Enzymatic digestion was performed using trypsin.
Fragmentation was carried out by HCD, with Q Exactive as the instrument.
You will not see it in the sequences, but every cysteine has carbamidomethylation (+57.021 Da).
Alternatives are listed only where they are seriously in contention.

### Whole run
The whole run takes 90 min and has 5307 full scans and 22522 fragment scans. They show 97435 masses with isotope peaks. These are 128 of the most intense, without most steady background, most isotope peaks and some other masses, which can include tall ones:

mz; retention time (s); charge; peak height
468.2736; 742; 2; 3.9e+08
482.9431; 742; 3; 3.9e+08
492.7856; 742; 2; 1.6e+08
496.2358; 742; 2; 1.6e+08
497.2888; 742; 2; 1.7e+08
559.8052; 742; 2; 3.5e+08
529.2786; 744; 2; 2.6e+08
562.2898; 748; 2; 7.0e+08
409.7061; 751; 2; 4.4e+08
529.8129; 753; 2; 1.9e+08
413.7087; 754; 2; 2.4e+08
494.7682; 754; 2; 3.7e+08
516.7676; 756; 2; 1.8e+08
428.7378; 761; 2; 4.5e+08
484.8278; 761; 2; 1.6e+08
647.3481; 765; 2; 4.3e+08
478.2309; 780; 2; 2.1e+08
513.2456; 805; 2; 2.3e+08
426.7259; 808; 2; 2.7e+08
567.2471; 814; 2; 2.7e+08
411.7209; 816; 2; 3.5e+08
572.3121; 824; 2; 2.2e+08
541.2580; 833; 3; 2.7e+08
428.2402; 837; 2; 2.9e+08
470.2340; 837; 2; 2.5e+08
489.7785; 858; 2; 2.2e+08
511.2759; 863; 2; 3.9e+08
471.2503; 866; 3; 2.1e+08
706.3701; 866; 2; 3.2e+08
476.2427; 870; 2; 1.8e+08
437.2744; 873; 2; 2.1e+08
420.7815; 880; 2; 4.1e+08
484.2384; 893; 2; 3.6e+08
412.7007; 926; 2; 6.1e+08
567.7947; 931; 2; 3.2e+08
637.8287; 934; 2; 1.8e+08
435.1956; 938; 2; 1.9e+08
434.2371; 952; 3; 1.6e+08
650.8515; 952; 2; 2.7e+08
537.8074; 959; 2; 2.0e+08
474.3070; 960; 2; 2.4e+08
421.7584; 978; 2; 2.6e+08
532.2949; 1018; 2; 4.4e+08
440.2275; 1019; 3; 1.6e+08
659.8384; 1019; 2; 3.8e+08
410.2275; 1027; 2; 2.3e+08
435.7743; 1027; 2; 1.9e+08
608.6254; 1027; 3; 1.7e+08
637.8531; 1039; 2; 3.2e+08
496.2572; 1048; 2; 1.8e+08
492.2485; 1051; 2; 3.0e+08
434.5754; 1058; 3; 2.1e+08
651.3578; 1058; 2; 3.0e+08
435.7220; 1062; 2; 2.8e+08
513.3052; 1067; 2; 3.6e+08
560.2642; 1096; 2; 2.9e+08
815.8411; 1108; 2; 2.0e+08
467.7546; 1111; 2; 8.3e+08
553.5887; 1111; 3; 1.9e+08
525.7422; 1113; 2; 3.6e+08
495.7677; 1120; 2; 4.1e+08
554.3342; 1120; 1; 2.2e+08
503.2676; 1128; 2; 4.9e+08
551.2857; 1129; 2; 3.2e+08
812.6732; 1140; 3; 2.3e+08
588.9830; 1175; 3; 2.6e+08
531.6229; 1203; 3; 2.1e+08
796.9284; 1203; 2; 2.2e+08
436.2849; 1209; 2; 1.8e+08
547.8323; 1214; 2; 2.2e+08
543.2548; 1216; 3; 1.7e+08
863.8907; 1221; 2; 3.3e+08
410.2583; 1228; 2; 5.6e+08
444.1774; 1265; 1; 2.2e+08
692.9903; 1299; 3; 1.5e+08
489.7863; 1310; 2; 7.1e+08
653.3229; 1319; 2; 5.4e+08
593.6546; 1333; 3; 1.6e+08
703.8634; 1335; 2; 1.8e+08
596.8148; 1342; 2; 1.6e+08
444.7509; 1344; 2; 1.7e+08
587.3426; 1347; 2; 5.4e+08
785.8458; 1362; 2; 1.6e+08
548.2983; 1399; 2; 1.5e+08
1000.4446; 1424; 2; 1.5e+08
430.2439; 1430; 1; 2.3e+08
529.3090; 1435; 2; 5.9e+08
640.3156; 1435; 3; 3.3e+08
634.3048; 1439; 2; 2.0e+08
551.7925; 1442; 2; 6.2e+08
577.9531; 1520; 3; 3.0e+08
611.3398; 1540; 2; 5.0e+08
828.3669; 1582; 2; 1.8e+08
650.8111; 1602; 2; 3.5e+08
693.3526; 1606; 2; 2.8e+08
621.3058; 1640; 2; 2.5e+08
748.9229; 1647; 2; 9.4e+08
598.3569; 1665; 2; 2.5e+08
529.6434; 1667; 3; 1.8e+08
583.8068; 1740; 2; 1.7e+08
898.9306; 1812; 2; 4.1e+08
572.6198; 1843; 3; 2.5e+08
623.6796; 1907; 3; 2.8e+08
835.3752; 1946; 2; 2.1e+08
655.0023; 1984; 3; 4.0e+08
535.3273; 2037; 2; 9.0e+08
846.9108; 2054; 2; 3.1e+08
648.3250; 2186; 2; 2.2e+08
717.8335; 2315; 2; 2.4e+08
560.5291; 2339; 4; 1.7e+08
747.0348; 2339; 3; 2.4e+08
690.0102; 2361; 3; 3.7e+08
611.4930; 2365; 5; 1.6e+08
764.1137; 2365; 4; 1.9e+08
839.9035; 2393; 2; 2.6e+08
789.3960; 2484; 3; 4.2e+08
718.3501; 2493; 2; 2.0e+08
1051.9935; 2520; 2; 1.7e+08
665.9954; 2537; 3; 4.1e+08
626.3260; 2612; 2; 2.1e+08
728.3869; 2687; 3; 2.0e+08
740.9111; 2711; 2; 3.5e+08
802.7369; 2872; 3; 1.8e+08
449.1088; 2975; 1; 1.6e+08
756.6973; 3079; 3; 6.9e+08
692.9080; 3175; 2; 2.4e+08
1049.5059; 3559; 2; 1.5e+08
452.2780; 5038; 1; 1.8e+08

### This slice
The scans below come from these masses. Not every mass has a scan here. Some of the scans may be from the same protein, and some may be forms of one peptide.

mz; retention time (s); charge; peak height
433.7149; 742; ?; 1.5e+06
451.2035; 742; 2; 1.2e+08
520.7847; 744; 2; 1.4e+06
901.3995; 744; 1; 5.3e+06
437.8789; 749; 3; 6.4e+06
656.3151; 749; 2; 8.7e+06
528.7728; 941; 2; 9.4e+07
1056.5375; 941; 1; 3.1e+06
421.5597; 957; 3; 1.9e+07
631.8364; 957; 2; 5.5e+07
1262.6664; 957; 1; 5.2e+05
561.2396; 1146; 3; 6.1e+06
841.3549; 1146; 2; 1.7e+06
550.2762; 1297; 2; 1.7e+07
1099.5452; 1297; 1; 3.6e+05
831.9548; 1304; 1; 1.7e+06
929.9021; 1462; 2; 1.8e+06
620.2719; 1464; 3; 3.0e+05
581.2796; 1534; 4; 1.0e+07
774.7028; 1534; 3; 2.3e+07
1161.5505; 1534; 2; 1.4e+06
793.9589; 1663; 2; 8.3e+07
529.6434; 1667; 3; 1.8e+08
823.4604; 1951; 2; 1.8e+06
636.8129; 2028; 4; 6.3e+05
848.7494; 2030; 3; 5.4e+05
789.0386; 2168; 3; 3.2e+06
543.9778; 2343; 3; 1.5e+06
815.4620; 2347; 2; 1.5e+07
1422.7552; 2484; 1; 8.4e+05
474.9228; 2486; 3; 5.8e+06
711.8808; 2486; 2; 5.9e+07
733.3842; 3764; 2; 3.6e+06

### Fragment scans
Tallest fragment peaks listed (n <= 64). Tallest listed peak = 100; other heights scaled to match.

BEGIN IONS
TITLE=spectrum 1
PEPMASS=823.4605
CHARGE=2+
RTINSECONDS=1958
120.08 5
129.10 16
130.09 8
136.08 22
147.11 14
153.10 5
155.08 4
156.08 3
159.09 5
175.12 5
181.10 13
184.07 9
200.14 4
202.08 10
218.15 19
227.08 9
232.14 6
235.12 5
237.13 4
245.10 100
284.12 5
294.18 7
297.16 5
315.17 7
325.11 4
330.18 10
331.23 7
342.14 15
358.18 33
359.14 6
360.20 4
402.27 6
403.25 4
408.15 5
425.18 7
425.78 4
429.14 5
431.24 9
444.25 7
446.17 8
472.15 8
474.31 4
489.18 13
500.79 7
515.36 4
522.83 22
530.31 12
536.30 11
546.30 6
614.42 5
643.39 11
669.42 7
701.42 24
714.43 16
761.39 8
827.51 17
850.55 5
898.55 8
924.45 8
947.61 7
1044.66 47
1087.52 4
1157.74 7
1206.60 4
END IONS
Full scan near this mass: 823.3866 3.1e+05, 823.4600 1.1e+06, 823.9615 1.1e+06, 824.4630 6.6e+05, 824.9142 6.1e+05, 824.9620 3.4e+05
Annotated peaks: 1044.66 is y_10; 358.18 is int PM[Oxidation]L; 701.42 is y_13(2+); 522.83 is y_10(2+); 218.15 is y_2; 129.10 is y_1-H2O; 342.14 is b_3; 147.11 is y_1; 489.18 is b_4; 530.31 is int PPHVV; 643.39 is int PPHVVL; 431.24 is int PPHV; 227.08 is b_2-H2O; 472.15 is b_4-NH3; 130.09 is y_1-NH3; 669.42 is y_13-CH4SO(2+); 1157.74 is y_11; 947.61 is y_9; 425.18 is b_4-CH4SO; 331.23 is y_3; 402.27 is y_4; 359.14 is int NPM[Oxidation]; 850.55 is y_8; 614.42 is y_6; 200.14 is y_2-H2O; 325.11 is b_3-NH3; 515.36 is y_5; 425.78 is y_8(2+); 474.31 is y_9(2+)
Best hit: [Carbamyl]-SNPM[Oxidation]LPPHVVLAIAK [probable]

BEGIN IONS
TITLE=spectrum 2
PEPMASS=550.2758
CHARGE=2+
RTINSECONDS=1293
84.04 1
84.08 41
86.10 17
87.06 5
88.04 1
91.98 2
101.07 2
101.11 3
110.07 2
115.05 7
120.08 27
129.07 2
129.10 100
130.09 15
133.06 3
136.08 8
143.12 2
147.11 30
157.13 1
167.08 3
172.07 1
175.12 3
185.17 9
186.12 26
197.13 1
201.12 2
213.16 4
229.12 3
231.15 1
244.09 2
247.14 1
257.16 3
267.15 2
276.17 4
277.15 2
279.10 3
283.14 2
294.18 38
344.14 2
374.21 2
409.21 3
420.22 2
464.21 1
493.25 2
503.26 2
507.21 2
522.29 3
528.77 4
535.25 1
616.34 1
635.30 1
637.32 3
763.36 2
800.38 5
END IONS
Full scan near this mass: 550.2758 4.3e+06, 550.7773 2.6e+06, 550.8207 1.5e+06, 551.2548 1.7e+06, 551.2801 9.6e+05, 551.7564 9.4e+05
Annotated peaks: 129.10 is y_1-H2O; 84.08 is immonium K-NH3; 294.18 is y_2; 147.11 is y_1; 120.08 is immonium F; 86.10 is immonium L/I; 130.09 is y_1-NH3; 136.08 is immonium Y; 115.05 is b_1; 800.38 is y_6; 87.06 is a_1; 276.17 is y_2-H2O; 637.32 is y_5; 409.21 is y_3; 522.29 is y_4; 101.11 is immonium K; 283.14 is b_3-NH3; 493.25 is y_8(2+); 344.14 is int DLD; 507.21 is int YDLD; 277.15 is y_2-NH3; 88.04 is immonium D; 464.21 is int GKYD; 172.07 is b_2
Best hit: [Carbamyl]-AGKYDLDFK [probable]

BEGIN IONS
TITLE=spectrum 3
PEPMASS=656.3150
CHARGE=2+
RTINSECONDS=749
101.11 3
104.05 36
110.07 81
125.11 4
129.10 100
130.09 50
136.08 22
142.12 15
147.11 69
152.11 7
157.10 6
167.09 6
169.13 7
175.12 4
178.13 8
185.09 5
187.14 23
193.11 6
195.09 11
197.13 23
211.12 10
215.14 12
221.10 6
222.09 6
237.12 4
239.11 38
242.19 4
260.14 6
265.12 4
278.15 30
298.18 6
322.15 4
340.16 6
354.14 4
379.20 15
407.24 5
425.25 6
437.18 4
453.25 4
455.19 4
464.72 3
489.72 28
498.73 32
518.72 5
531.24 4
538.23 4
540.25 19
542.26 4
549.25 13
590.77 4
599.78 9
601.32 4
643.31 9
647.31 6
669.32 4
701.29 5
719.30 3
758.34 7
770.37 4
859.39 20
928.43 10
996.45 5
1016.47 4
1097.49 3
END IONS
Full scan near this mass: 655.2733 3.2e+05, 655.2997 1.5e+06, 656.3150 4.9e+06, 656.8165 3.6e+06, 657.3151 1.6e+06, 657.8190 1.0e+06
Annotated peaks: 129.10 is y_1-H2O; 110.07 is immonium H; 147.11 is y_1; 130.09 is y_1-NH3; 239.11 is int TH; 104.05 is immonium M; 498.73 is y_8(2+); 278.15 is y_2; 489.72 is y_8-H2O(2+); 187.14 is a_2; 197.13 is b_2-H2O; 136.08 is immonium Y; 859.39 is y_7; 540.25 is y_9-H2O(2+); 379.20 is y_3; 549.25 is y_9(2+); 215.14 is b_2; 211.12 is int TH-CO; 643.31 is y_5; 599.78 is y_10(2+); 758.34 is y_6; 425.25 is a_4; 221.10 is int TH-H2O; 298.18 is b_3-H2O; 260.14 is y_2-H2O; 647.31 is parent-H2O(2+); 340.16 is int TTH; 996.45 is y_8; 1016.47 is b_9-H2O; 354.14 is int HTD; 322.15 is int TTH-H2O; 669.32 is b_6; 542.26 is y_4; 453.25 is b_4; 455.19 is int THTD; 590.77 is y_10-H2O(2+); 237.12 is int TY-CO; 770.37 is b_7; 265.12 is int TY; 1097.49 is y_9; 101.11 is immonium K
Best hit: LTTHTDTYTMK [confident]

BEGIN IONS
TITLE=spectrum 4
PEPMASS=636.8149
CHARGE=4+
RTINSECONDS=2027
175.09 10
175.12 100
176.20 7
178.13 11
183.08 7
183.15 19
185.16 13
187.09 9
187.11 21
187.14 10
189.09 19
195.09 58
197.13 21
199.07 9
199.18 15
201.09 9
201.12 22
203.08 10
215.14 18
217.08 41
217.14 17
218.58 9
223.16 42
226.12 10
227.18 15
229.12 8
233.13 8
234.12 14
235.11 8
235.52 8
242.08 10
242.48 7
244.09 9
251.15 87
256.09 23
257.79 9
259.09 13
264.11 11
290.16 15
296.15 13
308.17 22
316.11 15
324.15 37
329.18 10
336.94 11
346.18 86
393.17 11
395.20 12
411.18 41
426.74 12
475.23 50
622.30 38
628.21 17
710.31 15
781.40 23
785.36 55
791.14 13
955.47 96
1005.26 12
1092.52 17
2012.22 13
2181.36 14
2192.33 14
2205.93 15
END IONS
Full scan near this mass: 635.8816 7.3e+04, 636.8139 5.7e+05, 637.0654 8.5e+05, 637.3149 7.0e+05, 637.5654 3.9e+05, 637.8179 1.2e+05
Annotated peaks: 175.12 is y_1; 955.47 is y_8; 346.18 is y_3; 785.36 is y_6; 475.23 is y_4; 411.18 is int SWH; 622.30 is y_5; 308.17 is int IHG; 187.11 is b_2; 1092.52 is y_9; 316.11 is int EAD; 395.20 is int HLSG; 393.17 is int SWH-H2O
Best hit: VSWHLSGLGSEADIHGLYFEGNR [probable]

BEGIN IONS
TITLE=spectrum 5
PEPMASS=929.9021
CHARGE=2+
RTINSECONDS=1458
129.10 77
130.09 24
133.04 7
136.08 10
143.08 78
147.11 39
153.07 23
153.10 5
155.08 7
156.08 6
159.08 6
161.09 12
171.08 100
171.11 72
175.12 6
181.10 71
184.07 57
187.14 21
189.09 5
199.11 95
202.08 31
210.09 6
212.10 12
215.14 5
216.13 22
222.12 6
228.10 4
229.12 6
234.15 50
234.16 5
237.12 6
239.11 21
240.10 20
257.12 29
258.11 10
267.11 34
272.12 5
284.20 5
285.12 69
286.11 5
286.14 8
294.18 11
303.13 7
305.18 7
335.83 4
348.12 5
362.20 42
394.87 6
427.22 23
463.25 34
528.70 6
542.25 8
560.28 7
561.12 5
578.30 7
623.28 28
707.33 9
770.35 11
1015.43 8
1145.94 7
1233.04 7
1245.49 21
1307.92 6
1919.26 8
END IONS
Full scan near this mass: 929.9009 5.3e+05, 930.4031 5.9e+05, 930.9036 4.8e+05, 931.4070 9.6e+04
Annotated peaks: 129.10 is y_1-H2O; 285.12 is b_4-H2O; 184.07 is b_3-H2O; 234.15 is y_2; 362.20 is y_4; 147.11 is y_1; 463.25 is y_5; 202.08 is b_3; 623.28 is y_6; 130.09 is y_1-NH3; 427.22 is int PTID; 216.13 is y_2-H2O; 1245.49 is y_11; 770.35 is y_7; 542.25 is int PTIDD; 1015.43 is y_9; 286.14 is int STP; 133.04 is immonium C(cam); 305.18 is y_3; 303.13 is b_4
Best hit: GGSTPTIDDNMFCTGASK [confident]

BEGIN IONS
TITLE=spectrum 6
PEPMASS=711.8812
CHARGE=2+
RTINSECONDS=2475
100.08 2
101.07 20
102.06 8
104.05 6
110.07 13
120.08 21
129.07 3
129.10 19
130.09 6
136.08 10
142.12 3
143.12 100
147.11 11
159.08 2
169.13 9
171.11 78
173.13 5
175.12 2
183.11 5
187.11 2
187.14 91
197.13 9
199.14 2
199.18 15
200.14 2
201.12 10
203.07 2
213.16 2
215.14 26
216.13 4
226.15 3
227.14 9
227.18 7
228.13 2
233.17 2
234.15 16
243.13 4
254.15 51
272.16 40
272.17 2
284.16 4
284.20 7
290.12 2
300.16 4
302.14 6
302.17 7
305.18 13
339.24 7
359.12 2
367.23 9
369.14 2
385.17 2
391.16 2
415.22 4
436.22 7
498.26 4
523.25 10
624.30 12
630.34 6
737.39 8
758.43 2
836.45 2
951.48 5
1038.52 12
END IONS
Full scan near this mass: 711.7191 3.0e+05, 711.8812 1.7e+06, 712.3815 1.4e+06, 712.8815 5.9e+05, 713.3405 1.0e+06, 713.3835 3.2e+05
Annotated peaks: 143.12 is a_2; 187.14 is int TI-CO; 171.11 is b_2; 254.15 is b_3-H2O; 272.16 is b_3; 215.14 is int TI; 129.10 is y_1-H2O; 234.15 is y_2; 305.18 is y_3; 1038.52 is y_10; 624.30 is y_6; 147.11 is y_1; 201.12 is int VT; 523.25 is y_5; 197.13 is int TI-H2O; 367.23 is b_4-H2O; 737.39 is y_7; 436.22 is y_4; 302.17 is int TIS; 130.09 is y_1-NH3; 104.05 is immonium M; 302.14 is int SDV; 183.11 is int VT-H2O; 951.48 is y_9; 173.13 is int VT-CO; 284.16 is int TIS-H2O; 415.22 is int ISDV; 216.13 is y_2-H2O; 836.45 is y_8; 290.12 is int SMA; 391.16 is int TSMA; 203.07 is int SD; 213.16 is int VI; 159.08 is int AS
Best hit: AVTISDVITSMASK [confident]

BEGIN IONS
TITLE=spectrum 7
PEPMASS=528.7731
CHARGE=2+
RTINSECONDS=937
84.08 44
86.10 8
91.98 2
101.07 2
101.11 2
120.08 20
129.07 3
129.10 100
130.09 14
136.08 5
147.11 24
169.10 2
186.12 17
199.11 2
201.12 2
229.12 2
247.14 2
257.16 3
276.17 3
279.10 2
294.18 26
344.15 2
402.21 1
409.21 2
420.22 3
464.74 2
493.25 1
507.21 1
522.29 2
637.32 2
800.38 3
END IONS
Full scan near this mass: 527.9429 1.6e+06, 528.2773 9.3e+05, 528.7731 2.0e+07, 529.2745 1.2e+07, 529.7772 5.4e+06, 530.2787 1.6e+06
Relative to scan 2, the neutral mass is about 43.01 Da lighter. Recurring here: scan 2's y_1, y_2, y_3, y_4, y_5, y_6 and y_8(2+). Shifted by that mass: that scan's b_2 to 129.07.
Annotated peaks: 129.10 is y_1-H2O; 84.08 is immonium K-NH3; 294.18 is y_2; 147.11 is y_1; 120.08 is immonium F; 186.12 is int GK; 130.09 is y_1-NH3; 86.10 is immonium L/I; 136.08 is immonium Y; 257.16 is b_3; 276.17 is y_2-H2O; 800.38 is y_6; 129.07 is b_2; 420.22 is b_4; 522.29 is y_4; 101.07 is a_2; 279.10 is int YD; 101.11 is immonium K; 637.32 is y_5; 409.21 is y_3; 229.12 is int DL; 344.15 is int DLD; 464.74 is y_7(2+); 201.12 is int DL-CO; 507.21 is int YDLD; 493.25 is y_8(2+); 402.21 is b_4-H2O
Best hit: AGKYDLDFK [confident]

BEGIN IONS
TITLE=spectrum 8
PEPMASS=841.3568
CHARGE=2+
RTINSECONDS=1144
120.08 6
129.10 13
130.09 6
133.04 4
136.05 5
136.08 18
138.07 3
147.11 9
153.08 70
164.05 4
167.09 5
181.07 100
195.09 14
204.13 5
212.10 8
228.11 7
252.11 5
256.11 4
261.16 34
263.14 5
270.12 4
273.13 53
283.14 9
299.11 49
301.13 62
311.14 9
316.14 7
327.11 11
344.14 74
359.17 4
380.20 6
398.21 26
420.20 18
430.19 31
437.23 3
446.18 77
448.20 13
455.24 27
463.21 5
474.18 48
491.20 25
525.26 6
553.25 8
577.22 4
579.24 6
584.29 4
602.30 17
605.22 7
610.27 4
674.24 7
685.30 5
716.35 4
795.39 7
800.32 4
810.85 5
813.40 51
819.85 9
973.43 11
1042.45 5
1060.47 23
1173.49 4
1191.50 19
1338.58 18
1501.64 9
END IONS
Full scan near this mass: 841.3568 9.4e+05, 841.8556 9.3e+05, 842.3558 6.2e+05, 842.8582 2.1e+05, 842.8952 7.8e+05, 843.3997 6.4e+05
Annotated peaks: 181.07 is b_1; 344.14 is b_2; 153.08 is a_1; 813.40 is y_8; 261.16 is y_3; 455.24 is y_5; 398.21 is y_4; 491.20 is b_3; 1060.47 is y_10; 1191.50 is y_11; 1338.58 is y_12; 136.08 is immonium Y; 602.30 is y_6; 195.09 is int GH; 129.10 is y_1-H2O; 973.43 is y_9; 1501.64 is y_13; 283.14 is int YF-CO; 147.11 is y_1; 311.14 is int YF; 553.25 is int PNFGH; 212.10 is int PN; 316.14 is a_2; 130.09 is y_1-NH3; 380.20 is y_4-H2O; 120.08 is immonium F; 252.11 is int GHG; 204.13 is y_2; 1042.45 is y_10-H2O; 167.09 is int GH-CO; 463.21 is a_3; 610.27 is int PNFGHG; 716.35 is y_7; 1173.49 is y_11-H2O; 133.04 is immonium C(cam); 359.17 is int PNF
Best hit: [Carbamyl]-HYFMSCPNFGHGGK [probable]

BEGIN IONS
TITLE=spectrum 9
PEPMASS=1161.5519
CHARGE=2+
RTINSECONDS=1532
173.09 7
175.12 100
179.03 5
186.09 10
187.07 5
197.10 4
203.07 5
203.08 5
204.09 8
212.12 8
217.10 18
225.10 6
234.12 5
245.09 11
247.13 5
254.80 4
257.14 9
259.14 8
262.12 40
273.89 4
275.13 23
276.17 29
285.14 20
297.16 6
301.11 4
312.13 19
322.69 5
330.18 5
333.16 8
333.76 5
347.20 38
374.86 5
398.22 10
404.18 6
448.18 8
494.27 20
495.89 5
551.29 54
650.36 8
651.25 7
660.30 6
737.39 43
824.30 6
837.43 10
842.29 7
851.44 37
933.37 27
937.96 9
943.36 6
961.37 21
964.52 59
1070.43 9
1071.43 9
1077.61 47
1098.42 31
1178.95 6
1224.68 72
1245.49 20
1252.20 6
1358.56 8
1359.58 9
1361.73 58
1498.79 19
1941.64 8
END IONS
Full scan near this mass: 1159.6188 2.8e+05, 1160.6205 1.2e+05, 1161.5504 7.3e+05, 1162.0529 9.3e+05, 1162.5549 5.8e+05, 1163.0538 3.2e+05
Annotated peaks: 175.12 is y_1; 1224.68 is y_11; 964.52 is y_9; 1361.73 is y_12; 551.29 is y_5; 1077.61 is y_10; 737.39 is y_7; 262.12 is b_2; 347.20 is y_3; 851.44 is y_8; 1098.42 is b_10; 276.17 is y_2; 933.37 is a_9; 275.13 is int HH; 961.37 is b_9; 285.14 is int HF; 1245.49 is b_11; 494.27 is y_4; 1498.79 is y_13; 312.13 is int SSH; 245.09 is b_2-NH3; 186.09 is int NA; 398.22 is int HFI; 257.14 is int HF-CO; 1071.43 is a_10 13C; 1070.43 is a_10; 937.96 is y_17(2+); 650.36 is y_6; 448.18 is b_4; 333.16 is b_3; 259.14 is y_2-NH3; 173.09 is int AT; 225.10 is int SH; 943.36 is b_9-H2O; 824.30 is b_8; 330.18 is y_3-NH3; 247.13 is int HH-CO; 187.07 is int AD; 203.07 is int DS; 234.12 is a_2; 301.11 is int NAD; 197.10 is int SH-CO
Best hit: FNADSDSSHHFILNSVGFATR [confident]

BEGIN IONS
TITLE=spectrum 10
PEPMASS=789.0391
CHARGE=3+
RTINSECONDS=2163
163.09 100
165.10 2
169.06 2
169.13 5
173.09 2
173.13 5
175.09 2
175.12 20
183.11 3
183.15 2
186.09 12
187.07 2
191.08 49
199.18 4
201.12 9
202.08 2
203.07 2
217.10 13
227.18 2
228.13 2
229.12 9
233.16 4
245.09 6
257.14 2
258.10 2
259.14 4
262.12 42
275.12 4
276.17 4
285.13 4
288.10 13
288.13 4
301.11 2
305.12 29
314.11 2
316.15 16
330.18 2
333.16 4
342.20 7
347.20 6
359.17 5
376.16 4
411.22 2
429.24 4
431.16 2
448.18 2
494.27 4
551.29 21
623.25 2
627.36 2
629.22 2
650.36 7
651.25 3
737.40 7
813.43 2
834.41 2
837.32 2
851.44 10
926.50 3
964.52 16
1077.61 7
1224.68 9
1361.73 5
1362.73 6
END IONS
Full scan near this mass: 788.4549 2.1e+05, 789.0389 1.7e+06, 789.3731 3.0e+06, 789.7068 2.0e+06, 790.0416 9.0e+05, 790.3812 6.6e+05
Annotated peaks: 163.09 is a_1; 191.08 is b_1; 305.12 is b_2; 551.29 is y_5; 175.12 is y_1; 964.52 is y_9; 288.10 is b_2-NH3; 186.09 is int NA; 851.44 is y_8; 1224.68 is y_11; 1077.61 is y_10; 737.40 is y_7; 650.36 is y_6; 1362.73 is y_12 13C; 347.20 is y_3; 1361.73 is y_12; 276.17 is y_2; 275.12 is int HH; 494.27 is y_4; 376.16 is b_3; 285.13 is int HF; 199.18 is int IL-CO; 259.14 is y_2-NH3; 187.07 is int AD; 173.09 is int AT; 165.10 is y_3-H2O(2+); 227.18 is int IL; 257.14 is int HF-CO; 228.13 is int LN; 834.41 is y_8-NH3; 203.07 is int DS; 330.18 is y_3-NH3; 301.11 is int NAD; 202.08 is int NS
Best hit: [Carbamyl]-FNADSDSSHHFILNSVGFATR [possible]

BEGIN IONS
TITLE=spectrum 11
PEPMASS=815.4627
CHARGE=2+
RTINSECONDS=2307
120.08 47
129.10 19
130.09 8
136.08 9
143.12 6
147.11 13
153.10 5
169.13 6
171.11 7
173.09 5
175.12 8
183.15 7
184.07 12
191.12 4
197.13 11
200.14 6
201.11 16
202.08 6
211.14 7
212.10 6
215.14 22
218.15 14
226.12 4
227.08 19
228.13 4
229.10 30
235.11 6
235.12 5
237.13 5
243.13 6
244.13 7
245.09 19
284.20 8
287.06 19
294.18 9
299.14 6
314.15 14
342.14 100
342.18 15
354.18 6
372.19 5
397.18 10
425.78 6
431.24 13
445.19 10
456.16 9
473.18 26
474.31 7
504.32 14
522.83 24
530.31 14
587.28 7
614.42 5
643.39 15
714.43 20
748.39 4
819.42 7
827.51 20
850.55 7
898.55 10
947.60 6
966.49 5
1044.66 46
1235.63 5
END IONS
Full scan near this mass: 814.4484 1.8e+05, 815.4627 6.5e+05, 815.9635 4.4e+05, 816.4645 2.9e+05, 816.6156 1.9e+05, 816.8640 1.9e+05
Against scan 1, the neutral mass is about 16.00 Da lighter. Shared peaks include that scan's y_2, y_6, y_8, y_8(2+), y_9, y_9(2+), y_10 and y_10(2+). Moved by the same mass: that scan's b_4 to 473.18.
Annotated peaks: 342.14 is b_3; 1044.66 is y_10; 473.18 is b_4; 522.83 is y_10(2+); 227.08 is b_2-H2O; 245.09 is b_2; 129.10 is y_1-H2O; 342.18 is int PML; 643.39 is int PPHVVL; 314.15 is a_3; 218.15 is y_2; 530.31 is int PPHVV; 147.11 is y_1; 431.24 is int PPHV; 445.19 is a_4; 456.16 is b_4-NH3; 130.09 is y_1-NH3; 284.20 is int VLA; 850.55 is y_8; 474.31 is y_9(2+); 425.78 is y_8(2+); 200.14 is y_2-H2O; 947.60 is y_9; 614.42 is y_6
Best hit: [Carbamyl]-SNPMLPPHVVLAIAK [probable]

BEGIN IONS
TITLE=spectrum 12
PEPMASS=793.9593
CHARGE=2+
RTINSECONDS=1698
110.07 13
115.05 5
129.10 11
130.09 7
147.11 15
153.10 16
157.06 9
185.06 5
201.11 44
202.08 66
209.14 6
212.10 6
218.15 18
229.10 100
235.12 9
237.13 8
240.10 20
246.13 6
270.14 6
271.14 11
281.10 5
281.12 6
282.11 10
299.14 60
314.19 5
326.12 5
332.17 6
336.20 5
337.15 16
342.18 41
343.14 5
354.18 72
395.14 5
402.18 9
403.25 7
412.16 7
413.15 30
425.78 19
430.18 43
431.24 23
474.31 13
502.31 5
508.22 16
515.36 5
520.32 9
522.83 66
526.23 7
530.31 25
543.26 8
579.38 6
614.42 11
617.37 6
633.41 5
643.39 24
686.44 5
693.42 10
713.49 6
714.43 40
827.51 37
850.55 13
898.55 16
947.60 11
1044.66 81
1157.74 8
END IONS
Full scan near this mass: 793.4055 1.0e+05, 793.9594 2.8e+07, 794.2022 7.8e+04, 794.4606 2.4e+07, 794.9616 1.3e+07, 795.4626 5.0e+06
Against scan 11, the neutral mass is about 43.01 Da lighter. Shared peaks include scan 11's y_2, y_6, y_8, y_8(2+), y_9, y_9(2+), y_10 and y_10(2+). Moved by the same mass: that scan's b_2 to 202.08, b_3 to 299.14, b_4 to 430.18.
Annotated peaks: 229.10 is int PM; 1044.66 is y_10; 522.83 is y_10(2+); 202.08 is b_2; 299.14 is b_3; 201.11 is int PM-CO; 430.18 is b_4; 342.18 is int PML; 413.15 is b_4-NH3; 530.31 is int PPHVV; 643.39 is int PPHVVL; 431.24 is int PPHV; 425.78 is y_8(2+); 218.15 is y_2; 147.11 is y_1; 850.55 is y_8; 474.31 is y_9(2+); 110.07 is immonium H; 129.10 is y_1-H2O; 947.60 is y_9; 271.14 is a_3; 614.42 is y_6; 282.11 is b_3-NH3; 693.42 is y_13(2+); 235.12 is int PH; 402.18 is a_4; 237.13 is int HV; 543.26 is b_5; 1157.74 is y_11; 526.23 is b_5-NH3; 130.09 is y_1-NH3; 412.16 is b_4-H2O; 332.17 is int PPH; 209.14 is int HV-CO; 579.38 is y_11(2+); 212.10 is int NP; 281.12 is b_3-H2O; 617.37 is int PHVVLA; 713.49 is y_7; 336.20 is int HVV; 185.06 is b_2-NH3; 343.14 is int NPM; 515.36 is y_5
Best hit: SNPMLPPHVVLAIAK [confident]

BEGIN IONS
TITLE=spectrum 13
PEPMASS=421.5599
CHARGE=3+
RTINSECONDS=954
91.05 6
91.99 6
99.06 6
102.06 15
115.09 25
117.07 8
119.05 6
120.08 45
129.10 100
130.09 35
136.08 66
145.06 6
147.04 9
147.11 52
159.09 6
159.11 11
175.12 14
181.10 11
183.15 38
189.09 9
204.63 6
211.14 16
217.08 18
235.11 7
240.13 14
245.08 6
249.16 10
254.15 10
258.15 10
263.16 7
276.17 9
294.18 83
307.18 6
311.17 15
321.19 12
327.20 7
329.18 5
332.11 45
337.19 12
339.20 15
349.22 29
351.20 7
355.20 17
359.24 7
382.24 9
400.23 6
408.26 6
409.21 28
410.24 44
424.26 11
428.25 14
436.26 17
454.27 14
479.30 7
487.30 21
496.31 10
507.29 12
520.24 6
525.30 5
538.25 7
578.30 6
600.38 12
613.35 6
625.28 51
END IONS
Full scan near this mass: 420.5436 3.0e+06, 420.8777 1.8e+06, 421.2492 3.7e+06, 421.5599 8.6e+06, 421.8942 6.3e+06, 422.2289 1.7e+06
Annotated peaks: 129.10 is y_1-H2O; 294.18 is y_2; 147.11 is y_1; 625.28 is y_5; 120.08 is immonium F; 332.11 is int SED; 410.24 is b_4-H2O; 130.09 is y_1-NH3; 409.21 is y_3; 102.06 is a_1; 339.20 is b_3-H2O; 428.25 is b_4; 240.13 is b_2-H2O; 507.29 is b_5-H2O; 258.15 is b_2; 254.15 is b_5-H2O(2+); 276.17 is y_2-H2O; 538.25 is y_4; 263.16 is b_5(2+); 520.24 is y_4-H2O; 525.30 is b_5
Best hit: EKVAPLSEDFK [confident]
Likely interfering peptide: GSPLQIAR [z=2] - 145.06 is b_2; 175.12 is y_1; 355.20 is b_4; 359.24 is y_3; 487.30 is y_4; 600.38 is y_5

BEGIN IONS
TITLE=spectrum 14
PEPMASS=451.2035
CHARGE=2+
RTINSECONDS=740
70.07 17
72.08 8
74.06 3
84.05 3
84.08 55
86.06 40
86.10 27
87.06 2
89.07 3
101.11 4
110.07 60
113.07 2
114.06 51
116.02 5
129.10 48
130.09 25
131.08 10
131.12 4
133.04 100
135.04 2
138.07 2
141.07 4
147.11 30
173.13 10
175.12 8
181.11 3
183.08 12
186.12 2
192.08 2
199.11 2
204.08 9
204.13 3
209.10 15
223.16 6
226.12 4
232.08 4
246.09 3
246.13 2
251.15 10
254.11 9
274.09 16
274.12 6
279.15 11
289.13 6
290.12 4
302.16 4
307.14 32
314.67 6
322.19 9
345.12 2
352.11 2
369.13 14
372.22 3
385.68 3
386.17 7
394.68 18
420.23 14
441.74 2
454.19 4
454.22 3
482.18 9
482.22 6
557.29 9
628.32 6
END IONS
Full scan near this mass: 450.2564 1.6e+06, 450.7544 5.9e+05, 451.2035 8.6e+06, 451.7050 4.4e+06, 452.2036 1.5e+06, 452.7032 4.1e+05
Annotated peaks: 133.04 is immonium C(cam); 110.07 is immonium H; 84.08 is immonium K-NH3; 114.06 is b_1; 129.10 is y_1-H2O; 86.06 is a_1; 307.14 is y_2; 147.11 is y_1; 86.10 is immonium L/I; 130.09 is y_1-NH3; 394.68 is y_6(2+); 274.09 is b_2; 209.10 is int AH; 369.13 is int CAH; 420.23 is y_3; 279.15 is y_4(2+); 251.15 is int HL; 204.08 is int CA-CO; 482.18 is b_4; 557.29 is y_4; 322.19 is int AHL; 386.17 is y_6-NH3(2+); 314.67 is y_5(2+); 482.22 is int CAHL; 628.32 is y_5; 274.12 is int LC; 223.16 is int HL-CO; 289.13 is b_5-H2O(2+); 454.19 is a_4; 290.12 is y_2-NH3; 232.08 is int CA; 101.11 is immonium K; 181.11 is int AH-CO; 246.09 is a_2; 246.13 is int LC-CO; 345.12 is b_3
Best hit: [Acetyl]-ACAHLCK [probable]

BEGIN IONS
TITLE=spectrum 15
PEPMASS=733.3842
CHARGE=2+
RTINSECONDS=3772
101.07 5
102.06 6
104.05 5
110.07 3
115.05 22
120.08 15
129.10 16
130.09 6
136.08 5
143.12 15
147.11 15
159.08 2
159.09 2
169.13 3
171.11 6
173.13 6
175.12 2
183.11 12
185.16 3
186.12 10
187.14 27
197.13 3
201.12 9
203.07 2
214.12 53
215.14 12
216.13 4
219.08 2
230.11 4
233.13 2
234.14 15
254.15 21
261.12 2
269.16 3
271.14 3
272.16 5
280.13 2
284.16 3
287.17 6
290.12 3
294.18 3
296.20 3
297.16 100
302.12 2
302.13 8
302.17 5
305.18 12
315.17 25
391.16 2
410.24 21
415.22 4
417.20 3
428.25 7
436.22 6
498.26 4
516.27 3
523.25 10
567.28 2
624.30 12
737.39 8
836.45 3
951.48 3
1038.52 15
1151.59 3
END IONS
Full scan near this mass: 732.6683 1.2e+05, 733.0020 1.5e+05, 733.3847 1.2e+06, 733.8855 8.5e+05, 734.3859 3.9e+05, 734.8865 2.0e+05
Against scan 6, this peptide measures about 43.01 Da heavier. The peaks in common include scan 6's y_3, y_4, y_5, y_6, y_7, y_8, y_9 and y_10. Moved by the same mass: that scan's b_2 to 214.12, b_3 to 315.17.
Annotated peaks: 297.16 is b_3-H2O; 214.12 is b_2; 187.14 is int TI-CO; 315.17 is b_3; 115.05 is b_1; 410.24 is b_4-H2O; 129.10 is y_1-H2O; 234.14 is y_2; 1038.52 is y_10; 147.11 is y_1; 624.30 is y_6; 215.14 is int TI; 183.11 is int VT-H2O; 305.18 is y_3; 523.25 is y_5; 186.12 is a_2; 201.12 is int VT; 302.13 is int SDV; 737.39 is y_7; 428.25 is b_4; 436.22 is y_4; 130.09 is y_1-NH3; 287.17 is a_3; 173.13 is int VT-CO; 302.17 is int TIS; 104.05 is immonium M; 216.13 is y_2-H2O; 415.22 is int ISDV; 951.48 is y_9; 197.13 is int TI-H2O; 836.45 is y_8; 417.20 is int TISD; 284.16 is int TIS-H2O; 1151.59 is y_11; 290.12 is int SMA; 219.08 is int SM; 203.07 is int SD; 391.16 is int TSMA; 159.08 is int AS
Best hit: [Carbamyl]-AVTISDVITSMASK [probable]

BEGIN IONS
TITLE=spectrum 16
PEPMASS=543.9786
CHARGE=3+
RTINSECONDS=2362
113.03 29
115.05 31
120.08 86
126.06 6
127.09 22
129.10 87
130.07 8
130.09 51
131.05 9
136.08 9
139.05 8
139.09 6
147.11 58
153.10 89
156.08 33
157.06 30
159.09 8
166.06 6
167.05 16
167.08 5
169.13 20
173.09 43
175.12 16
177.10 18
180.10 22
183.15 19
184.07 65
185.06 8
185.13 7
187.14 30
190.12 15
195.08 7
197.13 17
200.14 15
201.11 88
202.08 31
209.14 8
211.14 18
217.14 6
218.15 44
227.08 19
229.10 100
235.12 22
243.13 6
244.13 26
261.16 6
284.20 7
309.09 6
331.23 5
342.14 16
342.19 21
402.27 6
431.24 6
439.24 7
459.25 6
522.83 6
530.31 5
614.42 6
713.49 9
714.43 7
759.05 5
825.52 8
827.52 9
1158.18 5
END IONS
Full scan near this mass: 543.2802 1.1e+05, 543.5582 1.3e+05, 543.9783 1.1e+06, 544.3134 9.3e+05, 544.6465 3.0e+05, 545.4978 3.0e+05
Same neutral mass as scan 11, in a different charge state. The peaks in common include scan 11's b_3, y_1, y_2, y_6 and y_10(2+).
Annotated peaks: 129.10 is y_1-H2O; 147.11 is y_1; 130.09 is y_1-NH3; 218.15 is y_2; 227.08 is b_2-H2O; 342.14 is b_3; 200.14 is y_2-H2O; 131.05 is b_1; 713.49 is y_7; 614.42 is y_6; 402.27 is y_4; 522.83 is y_10(2+); 331.23 is y_3
Best hit: [Carbamyl]-SNPMLPPHVVLAIAK [probable]

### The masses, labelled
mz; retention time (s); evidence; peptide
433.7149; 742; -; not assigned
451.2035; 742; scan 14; [Acetyl]-ACAHLCK
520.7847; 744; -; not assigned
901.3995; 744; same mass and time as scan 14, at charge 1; [Acetyl]-ACAHLCK
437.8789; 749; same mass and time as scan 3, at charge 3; LTTHTDTYTMK
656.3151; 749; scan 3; LTTHTDTYTMK
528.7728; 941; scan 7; AGKYDLDFK
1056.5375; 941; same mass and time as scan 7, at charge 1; AGKYDLDFK
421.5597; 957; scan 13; EKVAPLSEDFK
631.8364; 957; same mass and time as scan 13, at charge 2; EKVAPLSEDFK
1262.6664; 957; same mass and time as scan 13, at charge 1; EKVAPLSEDFK
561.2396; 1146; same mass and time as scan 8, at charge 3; [Carbamyl]-HYFMSCPNFGHGGK
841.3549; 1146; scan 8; [Carbamyl]-HYFMSCPNFGHGGK
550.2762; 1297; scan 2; [Carbamyl]-AGKYDLDFK
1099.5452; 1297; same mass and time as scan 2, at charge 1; [Carbamyl]-AGKYDLDFK
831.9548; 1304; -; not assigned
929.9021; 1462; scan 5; GGSTPTIDDNMFCTGASK
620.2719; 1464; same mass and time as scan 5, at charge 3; GGSTPTIDDNMFCTGASK
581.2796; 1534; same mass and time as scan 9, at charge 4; FNADSDSSHHFILNSVGFATR
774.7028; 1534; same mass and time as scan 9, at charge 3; FNADSDSSHHFILNSVGFATR
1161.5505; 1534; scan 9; FNADSDSSHHFILNSVGFATR
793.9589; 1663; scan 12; SNPMLPPHVVLAIAK
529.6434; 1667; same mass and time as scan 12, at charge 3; SNPMLPPHVVLAIAK
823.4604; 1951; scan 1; [Carbamyl]-SNPM[Oxidation]LPPHVVLAIAK
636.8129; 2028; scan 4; VSWHLSGLGSEADIHGLYFEGNR
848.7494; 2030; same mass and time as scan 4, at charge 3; VSWHLSGLGSEADIHGLYFEGNR
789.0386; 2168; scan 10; [Carbamyl]-FNADSDSSHHFILNSVGFATR (only a guess)
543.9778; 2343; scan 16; [Carbamyl]-SNPMLPPHVVLAIAK
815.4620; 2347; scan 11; [Carbamyl]-SNPMLPPHVVLAIAK
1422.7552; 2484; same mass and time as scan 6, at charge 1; AVTISDVITSMASK
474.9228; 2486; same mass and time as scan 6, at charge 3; AVTISDVITSMASK
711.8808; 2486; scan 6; AVTISDVITSMASK
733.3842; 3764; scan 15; [Carbamyl]-AVTISDVITSMASK